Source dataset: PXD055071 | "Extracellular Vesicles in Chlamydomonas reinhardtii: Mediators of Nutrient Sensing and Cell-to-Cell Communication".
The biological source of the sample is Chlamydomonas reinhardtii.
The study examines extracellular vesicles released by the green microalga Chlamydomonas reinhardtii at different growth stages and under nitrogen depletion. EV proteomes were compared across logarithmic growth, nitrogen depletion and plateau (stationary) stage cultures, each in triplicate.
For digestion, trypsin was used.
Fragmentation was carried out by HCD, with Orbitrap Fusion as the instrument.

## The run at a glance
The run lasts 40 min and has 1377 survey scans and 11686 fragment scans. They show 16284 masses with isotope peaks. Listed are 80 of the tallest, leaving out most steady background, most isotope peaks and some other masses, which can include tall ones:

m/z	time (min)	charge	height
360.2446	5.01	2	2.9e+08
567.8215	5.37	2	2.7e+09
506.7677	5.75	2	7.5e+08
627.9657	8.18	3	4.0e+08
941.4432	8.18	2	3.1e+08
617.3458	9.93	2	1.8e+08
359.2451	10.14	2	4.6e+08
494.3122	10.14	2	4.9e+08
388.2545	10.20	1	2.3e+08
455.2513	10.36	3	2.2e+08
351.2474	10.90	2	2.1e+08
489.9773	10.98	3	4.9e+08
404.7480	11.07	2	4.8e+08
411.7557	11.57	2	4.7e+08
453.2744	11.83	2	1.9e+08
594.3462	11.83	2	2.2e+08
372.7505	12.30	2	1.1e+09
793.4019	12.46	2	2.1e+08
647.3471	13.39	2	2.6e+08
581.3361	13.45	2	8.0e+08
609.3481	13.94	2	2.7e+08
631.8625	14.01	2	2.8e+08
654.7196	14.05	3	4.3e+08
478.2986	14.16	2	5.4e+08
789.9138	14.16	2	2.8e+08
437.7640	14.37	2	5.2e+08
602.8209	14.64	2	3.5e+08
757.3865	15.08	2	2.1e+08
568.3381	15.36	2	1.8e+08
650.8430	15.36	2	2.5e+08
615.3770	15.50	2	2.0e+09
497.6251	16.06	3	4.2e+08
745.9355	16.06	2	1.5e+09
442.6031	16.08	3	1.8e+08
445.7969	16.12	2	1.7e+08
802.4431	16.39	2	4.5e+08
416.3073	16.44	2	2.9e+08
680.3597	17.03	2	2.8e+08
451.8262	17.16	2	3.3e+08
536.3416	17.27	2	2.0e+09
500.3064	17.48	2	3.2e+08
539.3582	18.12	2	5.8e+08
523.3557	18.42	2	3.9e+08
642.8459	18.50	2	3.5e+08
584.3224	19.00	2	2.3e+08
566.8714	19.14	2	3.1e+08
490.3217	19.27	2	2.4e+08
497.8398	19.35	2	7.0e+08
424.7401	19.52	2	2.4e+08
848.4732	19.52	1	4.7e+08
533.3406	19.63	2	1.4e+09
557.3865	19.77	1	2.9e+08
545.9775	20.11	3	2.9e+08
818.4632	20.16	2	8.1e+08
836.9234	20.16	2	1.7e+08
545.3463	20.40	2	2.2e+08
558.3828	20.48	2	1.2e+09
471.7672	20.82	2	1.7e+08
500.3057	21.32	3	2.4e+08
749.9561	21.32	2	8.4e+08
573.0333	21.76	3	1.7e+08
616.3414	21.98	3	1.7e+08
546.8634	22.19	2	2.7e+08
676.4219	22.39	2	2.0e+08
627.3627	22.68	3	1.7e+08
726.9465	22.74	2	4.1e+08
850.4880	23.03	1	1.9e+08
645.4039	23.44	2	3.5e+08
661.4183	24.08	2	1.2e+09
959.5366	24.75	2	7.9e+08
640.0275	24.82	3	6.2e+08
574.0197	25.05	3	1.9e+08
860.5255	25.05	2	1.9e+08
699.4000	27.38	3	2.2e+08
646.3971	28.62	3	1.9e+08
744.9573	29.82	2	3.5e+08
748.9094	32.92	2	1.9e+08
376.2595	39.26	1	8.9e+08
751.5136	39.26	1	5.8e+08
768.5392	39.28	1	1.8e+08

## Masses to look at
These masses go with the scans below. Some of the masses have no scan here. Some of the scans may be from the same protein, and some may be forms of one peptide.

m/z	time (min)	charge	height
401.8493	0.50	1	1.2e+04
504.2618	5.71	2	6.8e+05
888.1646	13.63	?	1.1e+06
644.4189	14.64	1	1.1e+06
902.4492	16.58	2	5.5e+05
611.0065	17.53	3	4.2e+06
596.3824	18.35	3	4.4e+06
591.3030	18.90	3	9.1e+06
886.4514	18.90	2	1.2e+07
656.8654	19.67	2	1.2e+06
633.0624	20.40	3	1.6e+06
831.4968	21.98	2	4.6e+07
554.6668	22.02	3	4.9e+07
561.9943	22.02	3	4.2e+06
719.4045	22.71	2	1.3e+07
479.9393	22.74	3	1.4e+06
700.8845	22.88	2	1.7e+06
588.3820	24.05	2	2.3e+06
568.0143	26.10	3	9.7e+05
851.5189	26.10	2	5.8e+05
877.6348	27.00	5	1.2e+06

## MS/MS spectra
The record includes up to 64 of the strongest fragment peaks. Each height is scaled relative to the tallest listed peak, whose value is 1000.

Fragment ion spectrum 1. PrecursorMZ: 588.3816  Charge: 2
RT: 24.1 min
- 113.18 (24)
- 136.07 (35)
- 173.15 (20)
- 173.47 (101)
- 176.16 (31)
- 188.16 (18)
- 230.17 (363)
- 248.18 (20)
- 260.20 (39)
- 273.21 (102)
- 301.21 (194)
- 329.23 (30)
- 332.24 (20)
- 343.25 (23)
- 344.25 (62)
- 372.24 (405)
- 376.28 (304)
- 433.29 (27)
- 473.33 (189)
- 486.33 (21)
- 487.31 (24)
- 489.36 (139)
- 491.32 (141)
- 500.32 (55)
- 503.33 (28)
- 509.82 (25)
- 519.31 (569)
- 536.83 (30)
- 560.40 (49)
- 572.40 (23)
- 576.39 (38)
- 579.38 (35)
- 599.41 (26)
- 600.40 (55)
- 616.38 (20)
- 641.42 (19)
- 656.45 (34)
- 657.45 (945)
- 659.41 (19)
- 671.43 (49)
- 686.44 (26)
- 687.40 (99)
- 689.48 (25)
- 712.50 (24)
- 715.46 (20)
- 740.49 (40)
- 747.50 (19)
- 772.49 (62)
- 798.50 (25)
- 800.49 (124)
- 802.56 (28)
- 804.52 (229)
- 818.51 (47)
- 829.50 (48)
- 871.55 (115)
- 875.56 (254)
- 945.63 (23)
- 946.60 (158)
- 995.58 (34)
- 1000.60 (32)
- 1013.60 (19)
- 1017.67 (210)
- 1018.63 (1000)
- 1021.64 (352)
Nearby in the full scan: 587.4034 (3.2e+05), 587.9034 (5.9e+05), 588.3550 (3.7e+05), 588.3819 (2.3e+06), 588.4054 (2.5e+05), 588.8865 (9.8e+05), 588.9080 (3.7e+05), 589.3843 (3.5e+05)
Labelled peaks: 376.28 y1, 489.36 y2, 560.40 y3, 657.45 y4, 329.23 y4^2, 804.52 y5, 875.56 y6, 301.21 b1, 372.24 b2, 519.31 b3, 687.40 b5, 800.49 b6, 273.21 a1, 344.25 a2, 491.32 a3, 659.41 a5, 579.38 precursor-H2O^2, 230.17 intact tag
Putative peptide: (tmt)-AAFPALK(tmt) - very strong

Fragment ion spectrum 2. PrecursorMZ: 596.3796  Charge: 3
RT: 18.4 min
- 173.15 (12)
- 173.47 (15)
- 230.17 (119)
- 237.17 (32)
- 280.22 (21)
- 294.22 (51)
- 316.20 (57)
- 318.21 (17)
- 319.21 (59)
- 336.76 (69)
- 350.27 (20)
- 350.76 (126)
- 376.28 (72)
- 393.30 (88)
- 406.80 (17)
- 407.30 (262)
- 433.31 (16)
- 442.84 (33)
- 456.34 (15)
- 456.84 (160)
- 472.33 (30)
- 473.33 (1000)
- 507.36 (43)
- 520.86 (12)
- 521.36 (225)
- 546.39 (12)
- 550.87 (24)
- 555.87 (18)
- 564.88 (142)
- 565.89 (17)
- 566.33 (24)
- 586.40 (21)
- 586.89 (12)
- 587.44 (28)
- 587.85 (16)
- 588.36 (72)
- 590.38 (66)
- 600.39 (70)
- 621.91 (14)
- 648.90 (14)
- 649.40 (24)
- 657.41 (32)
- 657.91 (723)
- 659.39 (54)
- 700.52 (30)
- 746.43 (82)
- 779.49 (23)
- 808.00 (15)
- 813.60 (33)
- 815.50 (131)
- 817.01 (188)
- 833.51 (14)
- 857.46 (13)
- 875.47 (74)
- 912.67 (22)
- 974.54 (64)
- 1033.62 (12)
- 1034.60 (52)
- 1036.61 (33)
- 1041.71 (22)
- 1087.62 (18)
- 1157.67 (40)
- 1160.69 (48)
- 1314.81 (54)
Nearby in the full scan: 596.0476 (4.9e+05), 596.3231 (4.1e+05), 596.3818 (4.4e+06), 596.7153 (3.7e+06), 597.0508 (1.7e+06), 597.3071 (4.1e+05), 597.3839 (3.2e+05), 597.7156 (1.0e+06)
Labelled peaks: 376.28 y1, 473.33 y2, 237.17 y2^2, 588.36 y3, 659.39 y4, 746.43 y5, 875.47 y6, 974.54 y7, 1087.62 y8, 294.22 b1^2, 700.52 b2, 350.76 b2^2, 813.60 b3, 407.30 b3^2, 912.67 b4, 456.84 b4^2, 1041.71 b5, 521.36 b5^2, 564.88 b6^2, 600.39 b7^2, 1314.81 b8, 657.91 b8^2, 857.46 y6-H2O, 555.87 b6-H2O^2, 648.90 b8-H2O^2, 649.40 b8-NH3^2, 590.38 precursor-H2O^3, 230.17 intact tag
Putative peptide: (tmt)-K(tmt)IIVESADPK(tmt) - very strong

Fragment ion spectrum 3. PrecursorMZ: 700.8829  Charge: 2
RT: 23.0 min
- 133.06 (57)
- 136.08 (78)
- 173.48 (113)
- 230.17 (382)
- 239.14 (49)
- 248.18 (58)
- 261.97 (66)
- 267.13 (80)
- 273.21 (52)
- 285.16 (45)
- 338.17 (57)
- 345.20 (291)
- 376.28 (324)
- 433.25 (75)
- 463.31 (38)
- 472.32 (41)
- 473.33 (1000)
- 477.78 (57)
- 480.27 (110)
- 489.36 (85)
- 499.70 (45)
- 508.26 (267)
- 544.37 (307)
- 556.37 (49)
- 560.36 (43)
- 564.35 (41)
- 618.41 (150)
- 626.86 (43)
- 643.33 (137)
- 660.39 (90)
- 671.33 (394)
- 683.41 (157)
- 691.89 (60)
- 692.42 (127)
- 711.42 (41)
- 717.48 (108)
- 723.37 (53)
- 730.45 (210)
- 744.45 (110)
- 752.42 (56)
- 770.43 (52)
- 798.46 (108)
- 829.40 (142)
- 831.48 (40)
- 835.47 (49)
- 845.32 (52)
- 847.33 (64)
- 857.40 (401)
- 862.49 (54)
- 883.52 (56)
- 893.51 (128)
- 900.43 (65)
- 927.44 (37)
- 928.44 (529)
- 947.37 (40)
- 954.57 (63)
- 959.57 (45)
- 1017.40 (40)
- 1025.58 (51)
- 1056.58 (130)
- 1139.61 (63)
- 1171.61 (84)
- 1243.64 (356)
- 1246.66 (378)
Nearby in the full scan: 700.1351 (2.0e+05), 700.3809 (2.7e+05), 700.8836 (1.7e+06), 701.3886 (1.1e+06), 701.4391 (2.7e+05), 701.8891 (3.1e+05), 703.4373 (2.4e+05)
Labelled peaks: 376.28 y1, 473.33 y2, 544.37 y3, 730.45 y4, 893.51 y5, 1056.58 y6, 345.20 b1, 508.26 b2, 671.33 b3, 857.40 b4, 928.44 b5, 480.27 a2, 643.33 a3, 136.08 imm(Y), 230.17 intact tag
Putative peptide: (tmt)-DYYWAPK(tmt) - very strong

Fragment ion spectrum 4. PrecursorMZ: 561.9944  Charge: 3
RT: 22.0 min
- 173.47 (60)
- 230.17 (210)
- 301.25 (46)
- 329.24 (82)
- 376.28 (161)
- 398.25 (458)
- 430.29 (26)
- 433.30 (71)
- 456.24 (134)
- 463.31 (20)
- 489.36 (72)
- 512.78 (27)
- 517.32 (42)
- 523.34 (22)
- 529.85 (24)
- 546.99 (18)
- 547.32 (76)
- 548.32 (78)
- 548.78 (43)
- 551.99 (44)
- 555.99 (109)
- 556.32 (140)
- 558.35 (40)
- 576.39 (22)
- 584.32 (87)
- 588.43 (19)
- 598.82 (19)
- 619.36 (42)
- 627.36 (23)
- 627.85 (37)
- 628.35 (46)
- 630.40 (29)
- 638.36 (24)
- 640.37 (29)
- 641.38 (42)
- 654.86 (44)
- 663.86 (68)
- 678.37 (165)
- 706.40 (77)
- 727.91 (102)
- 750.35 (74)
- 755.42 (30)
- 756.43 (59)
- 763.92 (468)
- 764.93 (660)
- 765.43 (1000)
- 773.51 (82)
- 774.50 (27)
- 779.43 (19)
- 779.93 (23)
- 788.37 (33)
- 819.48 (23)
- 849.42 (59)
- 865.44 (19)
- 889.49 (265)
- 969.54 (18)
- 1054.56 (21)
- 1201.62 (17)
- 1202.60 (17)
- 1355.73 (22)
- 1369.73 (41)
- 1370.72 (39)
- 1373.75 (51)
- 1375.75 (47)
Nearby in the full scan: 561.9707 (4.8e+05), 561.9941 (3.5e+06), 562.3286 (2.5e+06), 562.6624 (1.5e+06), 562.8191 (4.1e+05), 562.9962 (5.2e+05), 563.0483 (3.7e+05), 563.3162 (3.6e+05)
Labelled peaks: 376.28 y1, 489.36 y2, 588.43 y3, 773.51 y5, 1054.56 y8, 627.85 y10^2, 1355.73 y11, 678.37 y11^2, 329.24 b1, 430.29 b2, 517.32 b3, 630.40 b4, 301.25 a1, 555.99 precursor-H2O^3, 556.32 precursor-NH3^3, 230.17 intact tag, 628.35 y10^2 iso1
Putative peptide: (tmt)-VTSIGSDANVIK(tmt) with a sodium ion in place of a proton (+21.982 Da) (unlocalised) - strong

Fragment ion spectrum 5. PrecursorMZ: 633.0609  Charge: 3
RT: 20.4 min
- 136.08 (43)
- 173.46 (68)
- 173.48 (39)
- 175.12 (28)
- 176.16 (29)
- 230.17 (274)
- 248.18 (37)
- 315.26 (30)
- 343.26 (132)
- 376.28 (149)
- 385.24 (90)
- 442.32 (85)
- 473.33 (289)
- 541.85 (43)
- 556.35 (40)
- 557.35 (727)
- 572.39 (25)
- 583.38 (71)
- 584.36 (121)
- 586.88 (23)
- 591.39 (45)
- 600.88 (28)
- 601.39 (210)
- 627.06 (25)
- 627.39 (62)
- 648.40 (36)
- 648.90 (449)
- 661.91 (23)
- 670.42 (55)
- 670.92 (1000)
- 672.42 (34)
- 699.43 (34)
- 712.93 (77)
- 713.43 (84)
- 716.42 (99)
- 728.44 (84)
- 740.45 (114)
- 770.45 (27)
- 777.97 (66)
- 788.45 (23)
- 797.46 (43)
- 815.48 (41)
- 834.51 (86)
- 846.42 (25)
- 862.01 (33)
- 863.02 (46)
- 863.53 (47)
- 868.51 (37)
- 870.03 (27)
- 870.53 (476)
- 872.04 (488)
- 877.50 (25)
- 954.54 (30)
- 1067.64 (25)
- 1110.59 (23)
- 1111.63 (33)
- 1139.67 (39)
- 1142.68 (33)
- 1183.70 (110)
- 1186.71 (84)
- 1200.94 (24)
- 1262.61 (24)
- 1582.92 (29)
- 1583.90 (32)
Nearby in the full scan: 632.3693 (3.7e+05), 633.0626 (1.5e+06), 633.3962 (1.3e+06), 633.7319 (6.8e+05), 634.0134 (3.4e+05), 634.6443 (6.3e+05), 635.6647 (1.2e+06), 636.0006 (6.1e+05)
Labelled peaks: 376.28 y1, 473.33 y2, 601.39 y3, 716.42 y4, 815.48 y5, 586.88 y6^2, 670.92 y8^2, 728.44 y9^2, 777.97 y10^2, 343.26 b1, 442.32 b2, 557.35 b3, 541.85 b6^2, 591.39 b7^2, 648.90 b8^2, 712.93 b9^2, 583.38 y3-H2O, 584.36 y3-NH3, 661.91 y8-H2O^2, 315.26 a1, 627.06 precursor-H2O^3, 627.39 precursor-NH3^3, 740.45 internal-PAK(tmt)VD, 868.51 internal-PAK(tmt)VDQ, 230.17 intact tag, 713.43 b9^2 iso1
Putative peptide: (tmt)-LVDPAK(tmt)VDQPK(tmt) - very strong

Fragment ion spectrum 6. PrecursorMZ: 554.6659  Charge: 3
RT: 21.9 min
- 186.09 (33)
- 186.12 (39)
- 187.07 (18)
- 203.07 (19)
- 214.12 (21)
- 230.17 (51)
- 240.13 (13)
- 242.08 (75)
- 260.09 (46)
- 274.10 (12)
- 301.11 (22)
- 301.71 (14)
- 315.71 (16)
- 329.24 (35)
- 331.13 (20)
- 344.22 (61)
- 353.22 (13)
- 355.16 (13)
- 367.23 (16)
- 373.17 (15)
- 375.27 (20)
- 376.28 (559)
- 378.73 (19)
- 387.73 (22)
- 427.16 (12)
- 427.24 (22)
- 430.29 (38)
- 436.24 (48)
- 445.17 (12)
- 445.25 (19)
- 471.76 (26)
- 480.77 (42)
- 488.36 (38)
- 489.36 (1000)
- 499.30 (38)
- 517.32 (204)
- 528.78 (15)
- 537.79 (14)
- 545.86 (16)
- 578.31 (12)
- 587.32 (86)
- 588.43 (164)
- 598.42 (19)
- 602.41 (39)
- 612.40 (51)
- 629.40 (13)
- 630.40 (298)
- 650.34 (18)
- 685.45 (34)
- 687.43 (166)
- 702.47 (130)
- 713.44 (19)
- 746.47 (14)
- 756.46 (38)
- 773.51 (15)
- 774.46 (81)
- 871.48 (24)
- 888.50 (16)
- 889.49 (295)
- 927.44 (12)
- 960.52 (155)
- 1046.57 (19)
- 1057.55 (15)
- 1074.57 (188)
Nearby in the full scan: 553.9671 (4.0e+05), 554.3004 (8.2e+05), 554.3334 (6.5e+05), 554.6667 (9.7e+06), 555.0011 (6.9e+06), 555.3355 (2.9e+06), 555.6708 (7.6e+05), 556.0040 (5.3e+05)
Relative to scan 4, the neutral mass is about 21.99 Da lighter. Recurring here: that scan's b1, b2, b3, b4, y1, y2, y3 and y5.
Labelled peaks: 376.28 y1, 489.36 y2, 588.43 y3, 702.47 y4, 773.51 y5, 329.24 b1, 430.29 b2, 517.32 b3, 630.40 b4, 687.43 b5, 774.46 b6, 889.49 b7, 960.52 b8, 1074.57 b9, 685.45 y4-NH3, 612.40 b4-H2O, 871.48 b7-H2O, 1057.55 b9-NH3, 602.41 a4, 746.47 a6, 1046.57 a9, 186.09 internal-AN, 186.12 internal-NV-CO, 187.07 internal-DA, 203.07 internal-SD, 214.12 internal-NV, 242.08 internal-GSD-H2O, 260.09 internal-GSD, 274.10 internal-SDA, 301.11 internal-DAN, 331.13 internal-GSDA, 373.17 internal-IGSD, 230.17 intact tag
Putative peptide: (tmt)-VTSIGSDANVIK(tmt) - very strong

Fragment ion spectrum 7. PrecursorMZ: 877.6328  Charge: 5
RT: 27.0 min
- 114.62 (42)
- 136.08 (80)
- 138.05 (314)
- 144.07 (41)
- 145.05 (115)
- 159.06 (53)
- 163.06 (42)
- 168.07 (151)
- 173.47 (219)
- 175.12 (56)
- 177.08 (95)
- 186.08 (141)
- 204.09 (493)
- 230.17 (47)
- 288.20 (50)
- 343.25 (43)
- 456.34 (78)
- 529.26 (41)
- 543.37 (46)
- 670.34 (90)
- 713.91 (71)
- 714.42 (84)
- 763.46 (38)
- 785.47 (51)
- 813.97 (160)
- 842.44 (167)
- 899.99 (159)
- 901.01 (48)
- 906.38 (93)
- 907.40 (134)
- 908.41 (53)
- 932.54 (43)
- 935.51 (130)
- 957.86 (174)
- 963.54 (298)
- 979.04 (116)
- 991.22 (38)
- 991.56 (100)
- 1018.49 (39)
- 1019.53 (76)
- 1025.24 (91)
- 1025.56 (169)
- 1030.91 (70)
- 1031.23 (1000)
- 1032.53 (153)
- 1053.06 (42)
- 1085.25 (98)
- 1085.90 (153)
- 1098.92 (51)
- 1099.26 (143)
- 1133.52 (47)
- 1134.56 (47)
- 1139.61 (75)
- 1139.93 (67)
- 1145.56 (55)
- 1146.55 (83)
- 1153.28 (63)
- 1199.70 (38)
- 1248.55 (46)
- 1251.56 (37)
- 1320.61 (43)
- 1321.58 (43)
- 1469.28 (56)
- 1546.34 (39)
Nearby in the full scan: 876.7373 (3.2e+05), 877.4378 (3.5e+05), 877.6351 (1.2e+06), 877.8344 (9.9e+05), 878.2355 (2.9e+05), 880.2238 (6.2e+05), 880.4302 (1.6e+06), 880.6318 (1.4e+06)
Labelled peaks: no ion series assigned
Putative peptide: none found

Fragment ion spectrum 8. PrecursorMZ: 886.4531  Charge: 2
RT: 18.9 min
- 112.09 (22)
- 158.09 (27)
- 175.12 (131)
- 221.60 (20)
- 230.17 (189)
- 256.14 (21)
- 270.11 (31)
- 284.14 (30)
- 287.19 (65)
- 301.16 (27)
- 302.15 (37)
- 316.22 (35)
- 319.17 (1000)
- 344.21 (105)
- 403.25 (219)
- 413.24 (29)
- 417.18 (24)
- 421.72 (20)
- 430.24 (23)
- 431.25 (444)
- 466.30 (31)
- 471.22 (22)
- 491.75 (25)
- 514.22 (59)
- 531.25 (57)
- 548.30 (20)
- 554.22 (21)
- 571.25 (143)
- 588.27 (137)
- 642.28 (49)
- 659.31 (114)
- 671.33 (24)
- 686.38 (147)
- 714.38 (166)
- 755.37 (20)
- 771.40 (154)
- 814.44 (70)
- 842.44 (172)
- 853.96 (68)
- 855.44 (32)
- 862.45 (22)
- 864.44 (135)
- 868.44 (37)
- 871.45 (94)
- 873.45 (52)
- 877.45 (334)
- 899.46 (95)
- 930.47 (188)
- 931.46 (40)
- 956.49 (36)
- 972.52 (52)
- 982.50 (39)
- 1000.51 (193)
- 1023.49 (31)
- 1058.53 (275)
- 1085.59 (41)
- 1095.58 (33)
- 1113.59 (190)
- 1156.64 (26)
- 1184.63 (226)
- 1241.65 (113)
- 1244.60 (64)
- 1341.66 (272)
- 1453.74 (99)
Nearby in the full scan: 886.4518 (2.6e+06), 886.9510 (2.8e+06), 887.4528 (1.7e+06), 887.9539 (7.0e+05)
Labelled peaks: 175.12 y1, 319.17 y3, 531.25 y5, 588.27 y6, 659.31 y7, 873.45 y9, 930.47 y10, 1058.53 y12, 1244.60 y13, 1341.66 y14, 671.33 y14^2, 287.19 b1, 344.21 b2, 431.25 b3, 714.38 b5, 771.40 b6, 842.44 b7, 899.46 b8, 1000.51 b9, 1113.59 b10, 1184.63 b11, 1241.65 b12, 1453.74 b14, 158.09 y1-NH3, 301.16 y3-H2O, 302.15 y3-NH3, 417.18 y4-NH3, 514.22 y5-NH3, 571.25 y6-NH3, 642.28 y7-NH3, 755.37 y8-NH3, 855.44 y9-H2O, 413.24 b3-H2O, 982.50 b9-H2O, 1095.58 b10-H2O, 316.22 a2, 403.25 a3, 686.38 a5, 814.44 a7, 972.52 a9, 1085.59 a10, 877.45 precursor-H2O^2, 270.11 internal-GPD, 112.09 imm(R-NH3), 230.17 intact tag
Putative peptide: (tmt)-GGSPWGAGTLAGPDGSR - very strong

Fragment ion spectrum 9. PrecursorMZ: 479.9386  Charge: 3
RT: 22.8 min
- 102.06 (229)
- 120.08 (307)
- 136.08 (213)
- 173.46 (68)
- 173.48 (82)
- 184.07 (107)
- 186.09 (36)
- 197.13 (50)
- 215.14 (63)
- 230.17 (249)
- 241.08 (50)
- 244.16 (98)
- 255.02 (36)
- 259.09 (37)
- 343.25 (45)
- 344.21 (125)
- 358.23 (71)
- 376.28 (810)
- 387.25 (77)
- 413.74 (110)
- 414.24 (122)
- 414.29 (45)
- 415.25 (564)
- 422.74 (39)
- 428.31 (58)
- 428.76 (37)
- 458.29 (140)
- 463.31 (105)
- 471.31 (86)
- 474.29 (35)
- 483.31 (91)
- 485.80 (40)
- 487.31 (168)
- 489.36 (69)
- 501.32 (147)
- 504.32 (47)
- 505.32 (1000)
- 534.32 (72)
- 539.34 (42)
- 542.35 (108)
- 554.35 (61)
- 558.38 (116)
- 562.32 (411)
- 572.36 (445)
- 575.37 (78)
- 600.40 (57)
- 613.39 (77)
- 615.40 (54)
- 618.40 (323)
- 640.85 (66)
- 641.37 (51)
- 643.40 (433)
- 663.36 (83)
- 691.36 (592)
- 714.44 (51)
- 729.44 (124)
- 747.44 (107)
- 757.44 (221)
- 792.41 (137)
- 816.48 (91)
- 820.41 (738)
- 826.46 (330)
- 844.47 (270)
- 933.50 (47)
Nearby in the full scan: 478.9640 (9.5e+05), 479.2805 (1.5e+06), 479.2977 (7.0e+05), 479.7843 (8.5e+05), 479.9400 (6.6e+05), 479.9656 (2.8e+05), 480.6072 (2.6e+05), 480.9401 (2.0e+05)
Labelled peaks: 376.28 y1, 505.32 y2, 618.40 y3, 747.44 y4, 344.21 b1, 415.25 b2, 562.32 b3, 691.36 b4, 820.41 b5, 933.50 b6, 487.31 y2-H2O, 244.16 y2-H2O^2, 600.40 y3-H2O, 387.25 a2, 534.32 a3, 792.41 a5, 241.08 internal-EE-H2O, 259.09 internal-EE, 102.06 imm(E), 120.08 imm(F), 230.17 intact tag
Putative peptide: (tmt)-NAFEELEK(tmt) - very strong

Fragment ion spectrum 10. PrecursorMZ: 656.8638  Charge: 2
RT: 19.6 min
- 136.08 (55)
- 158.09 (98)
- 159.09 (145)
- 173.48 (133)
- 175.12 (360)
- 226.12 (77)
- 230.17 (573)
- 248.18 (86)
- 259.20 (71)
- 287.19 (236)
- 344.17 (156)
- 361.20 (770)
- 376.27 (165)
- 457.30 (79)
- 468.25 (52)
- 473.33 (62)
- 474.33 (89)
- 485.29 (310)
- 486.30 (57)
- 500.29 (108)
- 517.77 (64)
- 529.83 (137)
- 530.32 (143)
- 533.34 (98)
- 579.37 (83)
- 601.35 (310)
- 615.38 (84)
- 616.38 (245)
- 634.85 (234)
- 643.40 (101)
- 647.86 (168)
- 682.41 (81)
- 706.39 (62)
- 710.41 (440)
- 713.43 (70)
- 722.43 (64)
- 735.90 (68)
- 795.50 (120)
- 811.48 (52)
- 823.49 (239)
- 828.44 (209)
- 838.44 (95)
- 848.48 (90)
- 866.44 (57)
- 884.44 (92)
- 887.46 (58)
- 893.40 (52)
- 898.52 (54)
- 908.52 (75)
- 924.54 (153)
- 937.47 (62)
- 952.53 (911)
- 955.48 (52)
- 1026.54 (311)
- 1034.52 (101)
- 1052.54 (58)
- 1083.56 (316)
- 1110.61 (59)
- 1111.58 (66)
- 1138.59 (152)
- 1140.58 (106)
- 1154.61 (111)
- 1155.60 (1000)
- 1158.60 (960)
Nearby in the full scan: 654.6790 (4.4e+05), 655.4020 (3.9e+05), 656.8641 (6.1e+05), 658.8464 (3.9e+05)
Labelled peaks: 175.12 y1, 361.20 y2, 828.44 y6, 1026.54 y8, 287.19 b1, 485.29 b3, 710.41 b5, 823.49 b6, 952.53 b7, 158.09 y1-NH3, 344.17 y2-NH3, 259.20 a1, 457.30 a3, 682.41 a5, 924.54 a7, 647.86 precursor-H2O^2, 468.25 internal-PQIE, 159.09 imm(W), 230.17 intact tag
Putative peptide: (tmt)-GPTPQIEWR - very strong

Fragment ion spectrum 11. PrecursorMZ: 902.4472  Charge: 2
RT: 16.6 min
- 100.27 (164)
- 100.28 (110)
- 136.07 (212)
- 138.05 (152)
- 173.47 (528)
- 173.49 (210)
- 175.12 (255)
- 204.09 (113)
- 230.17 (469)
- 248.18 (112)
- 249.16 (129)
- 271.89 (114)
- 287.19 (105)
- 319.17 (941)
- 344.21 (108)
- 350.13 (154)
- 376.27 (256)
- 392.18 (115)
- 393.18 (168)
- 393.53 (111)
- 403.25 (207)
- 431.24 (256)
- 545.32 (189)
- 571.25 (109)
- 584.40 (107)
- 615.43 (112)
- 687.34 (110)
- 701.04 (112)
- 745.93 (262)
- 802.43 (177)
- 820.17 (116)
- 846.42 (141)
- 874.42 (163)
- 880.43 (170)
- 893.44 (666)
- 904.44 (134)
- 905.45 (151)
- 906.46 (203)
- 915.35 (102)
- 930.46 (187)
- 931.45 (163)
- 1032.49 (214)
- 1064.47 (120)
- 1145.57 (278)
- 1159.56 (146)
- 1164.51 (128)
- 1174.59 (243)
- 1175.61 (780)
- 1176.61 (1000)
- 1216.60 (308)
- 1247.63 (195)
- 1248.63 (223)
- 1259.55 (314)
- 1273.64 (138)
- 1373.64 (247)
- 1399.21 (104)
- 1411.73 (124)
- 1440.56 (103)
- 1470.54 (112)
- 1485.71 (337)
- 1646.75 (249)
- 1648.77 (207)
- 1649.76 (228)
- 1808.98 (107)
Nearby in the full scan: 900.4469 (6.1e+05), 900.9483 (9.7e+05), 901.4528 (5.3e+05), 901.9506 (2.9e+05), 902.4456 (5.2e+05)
Relative to scan 8, the neutral mass is about 31.99 Da heavier. Shared peaks include that scan's b1, b2, b3, y1, y3 and y10. Moved by the same mass: scan 8's b7 to 874.42, b8 to 931.45, b9 to 1032.49, b10 to 1145.57, b11 to 1216.60.
Labelled peaks: 175.12 y1, 319.17 y3, 930.46 y10, 1373.64 y14, 687.34 y14^2, 287.19 b1, 344.21 b2, 431.24 b3, 874.42 b7, 931.45 b8, 1032.49 b9, 1145.57 b10, 1216.60 b11, 1273.64 b12, 1485.71 b14, 571.25 y6-NH3, 1259.55 y13-NH3, 403.25 a3, 846.42 a7, 893.44 precursor-H2O^2
Putative peptide: (tmt)-GGSPW(diox)GAGTLAGPDGSR - strong

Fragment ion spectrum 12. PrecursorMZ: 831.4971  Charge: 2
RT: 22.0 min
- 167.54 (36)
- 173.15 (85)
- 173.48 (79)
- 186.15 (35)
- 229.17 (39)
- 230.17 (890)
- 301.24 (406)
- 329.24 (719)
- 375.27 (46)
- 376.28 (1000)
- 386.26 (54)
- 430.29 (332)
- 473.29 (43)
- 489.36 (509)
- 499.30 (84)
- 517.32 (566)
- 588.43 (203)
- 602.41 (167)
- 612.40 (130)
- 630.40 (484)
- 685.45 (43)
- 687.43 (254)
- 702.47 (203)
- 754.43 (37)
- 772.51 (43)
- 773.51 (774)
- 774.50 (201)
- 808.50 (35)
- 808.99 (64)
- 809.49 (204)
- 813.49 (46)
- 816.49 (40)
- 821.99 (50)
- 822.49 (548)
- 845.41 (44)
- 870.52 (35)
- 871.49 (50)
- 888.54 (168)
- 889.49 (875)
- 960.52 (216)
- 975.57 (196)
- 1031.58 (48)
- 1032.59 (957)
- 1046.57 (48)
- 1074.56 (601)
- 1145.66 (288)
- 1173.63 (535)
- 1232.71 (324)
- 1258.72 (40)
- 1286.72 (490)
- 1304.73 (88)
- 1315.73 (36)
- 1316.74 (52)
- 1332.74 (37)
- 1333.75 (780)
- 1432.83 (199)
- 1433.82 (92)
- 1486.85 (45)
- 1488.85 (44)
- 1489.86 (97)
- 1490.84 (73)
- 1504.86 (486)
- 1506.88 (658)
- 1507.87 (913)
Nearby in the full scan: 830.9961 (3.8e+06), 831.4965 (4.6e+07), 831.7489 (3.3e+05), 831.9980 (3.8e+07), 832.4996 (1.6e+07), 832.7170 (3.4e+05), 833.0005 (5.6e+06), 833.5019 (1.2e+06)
The same neutral mass as scan 6, at another charge and at about the same time. The peaks in common include that scan's b7, b8, b9, y1, y2, y3, y4 and y5.
Labelled peaks: 376.28 y1, 489.36 y2, 588.43 y3, 702.47 y4, 773.51 y5, 888.54 y6, 975.57 y7, 1032.59 y8, 1145.66 y9, 1232.71 y10, 1333.75 y11, 329.24 b1, 430.29 b2, 517.32 b3, 630.40 b4, 687.43 b5, 889.49 b7, 960.52 b8, 1074.56 b9, 1173.63 b10, 1286.72 b11, 685.45 y4-NH3, 870.52 y6-H2O, 1316.74 y11-NH3, 612.40 b4-H2O, 301.24 a1, 602.41 a4, 1046.57 a9, 1258.72 a11, 822.49 precursor-H2O^2, 230.17 intact tag
Putative peptide: (tmt)-VTSIGSDANVIK(tmt) - very strong

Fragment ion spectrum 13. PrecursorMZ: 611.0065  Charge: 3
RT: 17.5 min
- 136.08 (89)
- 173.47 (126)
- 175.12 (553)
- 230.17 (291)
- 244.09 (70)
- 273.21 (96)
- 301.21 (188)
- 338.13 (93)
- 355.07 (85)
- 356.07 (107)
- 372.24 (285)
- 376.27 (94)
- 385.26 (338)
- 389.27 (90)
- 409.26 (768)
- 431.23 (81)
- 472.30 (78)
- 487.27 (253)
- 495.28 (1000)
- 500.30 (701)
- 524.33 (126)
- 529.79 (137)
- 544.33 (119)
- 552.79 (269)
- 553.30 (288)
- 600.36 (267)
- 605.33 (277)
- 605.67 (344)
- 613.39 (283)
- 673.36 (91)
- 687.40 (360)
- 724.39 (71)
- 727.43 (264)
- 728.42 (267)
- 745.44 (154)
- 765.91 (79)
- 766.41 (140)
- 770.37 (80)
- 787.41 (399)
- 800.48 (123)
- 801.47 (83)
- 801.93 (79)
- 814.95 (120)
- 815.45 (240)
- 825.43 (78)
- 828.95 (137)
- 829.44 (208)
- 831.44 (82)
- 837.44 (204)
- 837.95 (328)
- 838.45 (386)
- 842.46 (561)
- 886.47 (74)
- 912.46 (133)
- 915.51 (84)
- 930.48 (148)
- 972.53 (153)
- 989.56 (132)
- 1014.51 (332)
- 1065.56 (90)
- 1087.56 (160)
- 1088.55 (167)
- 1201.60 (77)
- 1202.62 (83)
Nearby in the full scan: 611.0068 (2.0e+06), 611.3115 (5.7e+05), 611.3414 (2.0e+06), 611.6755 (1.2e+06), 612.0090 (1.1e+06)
Labelled peaks: 175.12 y1, 385.26 y3, 409.26 y6^2, 989.56 y8, 495.28 y8^2, 552.79 y9^2, 765.91 y13^2, 301.21 b1, 372.24 b2, 500.30 b3, 613.39 b4, 727.43 b5, 842.46 b6, 1014.51 b8, 828.95 b13^2, 524.33 y4-NH3, 687.40 y5-NH3, 800.48 y6-NH3, 915.51 y7-NH3, 972.53 y8-NH3, 1087.56 y9-NH3, 1201.60 y10-NH3, 825.43 b6-NH3, 273.21 a1, 472.30 a3, 605.33 precursor-NH3^3, 136.08 imm(Y), 230.17 intact tag, 553.30 y9^2 iso1, 605.67 precursor-NH3^3 iso1, 829.44 b13^2 iso1, 1088.55 y9-NH3 iso1, 1202.62 y10-NH3 iso1
Putative peptide: (tmt)-AAQLNN(deam)GDIYRPLR - very strong

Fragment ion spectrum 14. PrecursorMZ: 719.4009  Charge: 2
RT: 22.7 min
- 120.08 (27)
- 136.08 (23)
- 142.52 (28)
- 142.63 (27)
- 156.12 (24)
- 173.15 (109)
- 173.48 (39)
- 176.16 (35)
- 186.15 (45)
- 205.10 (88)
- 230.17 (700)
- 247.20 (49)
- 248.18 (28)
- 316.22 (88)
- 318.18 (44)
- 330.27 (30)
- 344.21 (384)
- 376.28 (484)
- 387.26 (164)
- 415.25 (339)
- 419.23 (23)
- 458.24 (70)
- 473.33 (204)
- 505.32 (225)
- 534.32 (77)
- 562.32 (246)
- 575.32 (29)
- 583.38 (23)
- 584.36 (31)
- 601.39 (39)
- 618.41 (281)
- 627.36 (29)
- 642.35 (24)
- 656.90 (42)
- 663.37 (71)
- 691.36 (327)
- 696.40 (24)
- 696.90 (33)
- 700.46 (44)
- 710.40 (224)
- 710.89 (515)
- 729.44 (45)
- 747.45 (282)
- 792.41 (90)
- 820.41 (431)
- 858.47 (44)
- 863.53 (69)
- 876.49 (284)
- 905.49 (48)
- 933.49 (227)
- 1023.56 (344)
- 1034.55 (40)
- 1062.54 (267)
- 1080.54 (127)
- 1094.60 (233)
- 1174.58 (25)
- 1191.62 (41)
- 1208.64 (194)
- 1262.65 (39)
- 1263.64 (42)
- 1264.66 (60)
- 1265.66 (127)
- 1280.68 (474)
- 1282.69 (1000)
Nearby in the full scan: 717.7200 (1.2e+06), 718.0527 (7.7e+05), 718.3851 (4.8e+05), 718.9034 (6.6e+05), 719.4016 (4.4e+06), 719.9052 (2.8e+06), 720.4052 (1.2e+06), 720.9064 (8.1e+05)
The same neutral mass as scan 9, at another charge and at about the same time. The peaks in common include scan 9's b3, b4, b5, b6, y1, y2, y3 and y4.
Labelled peaks: 376.28 y1, 505.32 y2, 618.41 y3, 747.45 y4, 876.49 y5, 1023.56 y6, 1094.60 y7, 344.21 b1, 415.25 b2, 562.32 b3, 691.36 b4, 820.41 b5, 933.49 b6, 1062.54 b7, 729.44 y4-H2O, 858.47 y5-H2O, 316.22 a1, 387.26 a2, 534.32 a3, 663.37 a4, 792.41 a5, 710.40 precursor-H2O^2, 710.89 precursor-NH3^2, 120.08 imm(F), 230.17 intact tag
Putative peptide: (tmt)-NAFEELEK(tmt) - very strong

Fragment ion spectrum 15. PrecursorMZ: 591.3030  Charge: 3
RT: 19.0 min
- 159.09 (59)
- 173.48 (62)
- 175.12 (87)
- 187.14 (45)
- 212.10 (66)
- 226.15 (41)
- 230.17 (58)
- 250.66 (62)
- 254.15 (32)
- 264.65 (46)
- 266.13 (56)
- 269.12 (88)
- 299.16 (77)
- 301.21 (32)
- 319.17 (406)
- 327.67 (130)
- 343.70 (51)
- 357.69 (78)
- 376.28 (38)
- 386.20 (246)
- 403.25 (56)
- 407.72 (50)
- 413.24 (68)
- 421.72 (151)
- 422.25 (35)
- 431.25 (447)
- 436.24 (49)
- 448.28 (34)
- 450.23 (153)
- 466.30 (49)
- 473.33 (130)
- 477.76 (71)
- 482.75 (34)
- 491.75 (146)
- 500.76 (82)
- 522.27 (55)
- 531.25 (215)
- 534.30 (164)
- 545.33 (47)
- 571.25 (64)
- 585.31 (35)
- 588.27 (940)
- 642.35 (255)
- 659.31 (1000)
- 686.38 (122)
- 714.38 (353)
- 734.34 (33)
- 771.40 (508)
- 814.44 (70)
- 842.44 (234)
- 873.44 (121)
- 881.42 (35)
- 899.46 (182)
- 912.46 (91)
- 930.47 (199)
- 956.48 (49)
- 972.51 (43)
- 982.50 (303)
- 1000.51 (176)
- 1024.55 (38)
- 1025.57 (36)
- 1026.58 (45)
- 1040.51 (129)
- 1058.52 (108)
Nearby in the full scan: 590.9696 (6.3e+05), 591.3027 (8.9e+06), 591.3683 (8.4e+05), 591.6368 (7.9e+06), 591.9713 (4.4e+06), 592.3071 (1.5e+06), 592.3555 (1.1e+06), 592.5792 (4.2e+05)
The same neutral mass as scan 8, at another charge and at about the same time. Shared peaks include that scan's y1, y3, y5, y6, y7, y9, y10 and y12.
Labelled peaks: 175.12 y1, 319.17 y3, 531.25 y5, 266.13 y5^2, 588.27 y6, 659.31 y7, 873.44 y9, 930.47 y10, 1058.52 y12, 431.25 b3, 714.38 b5, 771.40 b6, 842.44 b7, 899.46 b8, 1000.51 b9, 571.25 y6-NH3, 912.46 y10-H2O, 1040.51 y12-H2O, 413.24 b3-H2O, 982.50 b9-H2O, 403.25 a3, 686.38 a5, 814.44 a7, 972.51 a9, 159.09 imm(W), 230.17 intact tag
Putative peptide: (tmt)-GGSPWGAGTLAGPDGSR - very strong

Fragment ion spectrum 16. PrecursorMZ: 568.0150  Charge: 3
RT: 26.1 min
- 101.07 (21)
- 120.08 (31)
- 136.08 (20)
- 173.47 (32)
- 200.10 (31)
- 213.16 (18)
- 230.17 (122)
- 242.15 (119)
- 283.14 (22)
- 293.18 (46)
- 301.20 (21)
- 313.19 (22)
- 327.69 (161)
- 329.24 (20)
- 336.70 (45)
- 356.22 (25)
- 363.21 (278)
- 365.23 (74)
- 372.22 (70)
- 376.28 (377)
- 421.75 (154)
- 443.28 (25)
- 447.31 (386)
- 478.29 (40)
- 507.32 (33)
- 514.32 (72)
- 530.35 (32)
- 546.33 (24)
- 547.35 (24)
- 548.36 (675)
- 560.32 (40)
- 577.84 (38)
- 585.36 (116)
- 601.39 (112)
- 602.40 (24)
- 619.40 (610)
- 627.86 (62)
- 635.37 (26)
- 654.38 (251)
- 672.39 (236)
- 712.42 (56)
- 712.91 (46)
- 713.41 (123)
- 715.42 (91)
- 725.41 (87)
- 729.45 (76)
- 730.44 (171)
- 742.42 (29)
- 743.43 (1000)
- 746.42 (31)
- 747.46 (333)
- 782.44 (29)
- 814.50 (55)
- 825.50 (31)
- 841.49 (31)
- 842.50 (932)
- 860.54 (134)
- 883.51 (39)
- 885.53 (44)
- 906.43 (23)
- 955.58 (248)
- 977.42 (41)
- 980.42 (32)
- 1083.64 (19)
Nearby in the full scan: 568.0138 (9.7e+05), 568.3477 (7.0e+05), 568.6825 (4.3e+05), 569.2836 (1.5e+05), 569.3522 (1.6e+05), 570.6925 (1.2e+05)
Labelled peaks: 376.28 y1, 447.31 y2, 548.36 y3, 619.40 y4, 747.46 y5, 860.54 y6, 329.24 b1, 443.28 b2, 514.32 b3, 585.36 b4, 672.39 b5, 743.43 b6, 842.50 b7, 955.58 b8, 1083.64 b9, 530.35 y3-H2O, 601.39 y4-H2O, 729.45 y5-H2O, 730.44 y5-NH3, 365.23 y5-H2O^2, 507.32 y8-NH3^2, 654.38 b5-H2O, 725.41 b6-H2O, 814.50 a7, 200.10 internal-QA, 213.16 internal-VL, 242.15 internal-LQ, 313.19 internal-LQA, 101.07 imm(Q), 230.17 intact tag
Putative peptide: (tmt)-VNAASAVLQATAK(tmt) - very strong

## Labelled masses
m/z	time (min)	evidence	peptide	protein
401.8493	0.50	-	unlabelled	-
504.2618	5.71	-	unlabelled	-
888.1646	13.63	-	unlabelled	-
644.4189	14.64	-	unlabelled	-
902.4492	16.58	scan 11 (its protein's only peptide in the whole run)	(tmt)-GGSPW(diox)GAGTLAGPDGSR	NAD(P)H dehydrogenase (quinone) (A8I0H0) (rests on one peptide)
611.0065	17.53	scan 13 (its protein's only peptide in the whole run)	(tmt)-AAQLNN(deam)GDIYRPLR	C2 domain-containing protein (A0A2K3DX09) (rests on one peptide)
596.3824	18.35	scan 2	(tmt)-K(tmt)IIVESADPK(tmt)	Peptidase S8/S53 domain-containing protein (A0A2K3CUS3)
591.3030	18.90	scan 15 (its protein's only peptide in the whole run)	(tmt)-GGSPWGAGTLAGPDGSR	NAD(P)H dehydrogenase (quinone) (A8I0H0) (rests on one peptide)
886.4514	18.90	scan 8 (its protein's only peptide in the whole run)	(tmt)-GGSPWGAGTLAGPDGSR	NAD(P)H dehydrogenase (quinone) (A8I0H0) (rests on one peptide)
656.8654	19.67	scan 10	(tmt)-GPTPQIEWR	Peptidase S8/S53 domain-containing protein (A0A2K3CUS3)
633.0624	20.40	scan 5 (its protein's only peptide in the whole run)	(tmt)-LVDPAK(tmt)VDQPK(tmt)	Methanethiol oxidase (A0A2K3D0M7) (rests on one peptide)
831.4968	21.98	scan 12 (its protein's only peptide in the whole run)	(tmt)-VTSIGSDANVIK(tmt)	FAS1 domain-containing protein (A0A2K3D1W1) (rests on one peptide)
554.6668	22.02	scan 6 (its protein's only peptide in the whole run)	(tmt)-VTSIGSDANVIK(tmt)	FAS1 domain-containing protein (A0A2K3D1W1) (rests on one peptide)
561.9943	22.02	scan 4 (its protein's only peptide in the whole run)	(tmt)-VTSIGSDANVIK(tmt) + a sodium ion in place of a proton (+21.982 Da) (site open)	FAS1 domain-containing protein (A0A2K3D1W1) (rests on one peptide)
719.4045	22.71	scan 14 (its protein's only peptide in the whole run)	(tmt)-NAFEELEK(tmt)	BAR domain-containing protein (A0A2K3CT21) (rests on one peptide)
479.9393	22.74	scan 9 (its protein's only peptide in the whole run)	(tmt)-NAFEELEK(tmt)	BAR domain-containing protein (A0A2K3CT21) (rests on one peptide)
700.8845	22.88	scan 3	(tmt)-DYYWAPK(tmt)	Peptidase S8/S53 domain-containing protein (A0A2K3CUS3)
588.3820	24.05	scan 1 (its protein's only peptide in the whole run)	(tmt)-AAFPALK(tmt)	2,4-dienoyl-CoA reductase [(3E)-enoyl-CoA-producing] (A0A2K3CR15) (rests on one peptide)
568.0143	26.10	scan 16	(tmt)-VNAASAVLQATAK(tmt)	Peptidase S8/S53 domain-containing protein (A0A2K3CUS3)
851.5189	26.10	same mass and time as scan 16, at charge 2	(tmt)-VNAASAVLQATAK(tmt)	Peptidase S8/S53 domain-containing protein (A0A2K3CUS3)
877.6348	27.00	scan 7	unlabelled	-

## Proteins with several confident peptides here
- Scans 2, 3, 10 and 16: 4 peptides of Peptidase S8/S53 domain-containing protein (CHLRE_16g685250v5, A0A2K3CUS3). These scans cover residues 539-548, 559-571, 739-745 and 1416-1424 of its 1532 residues.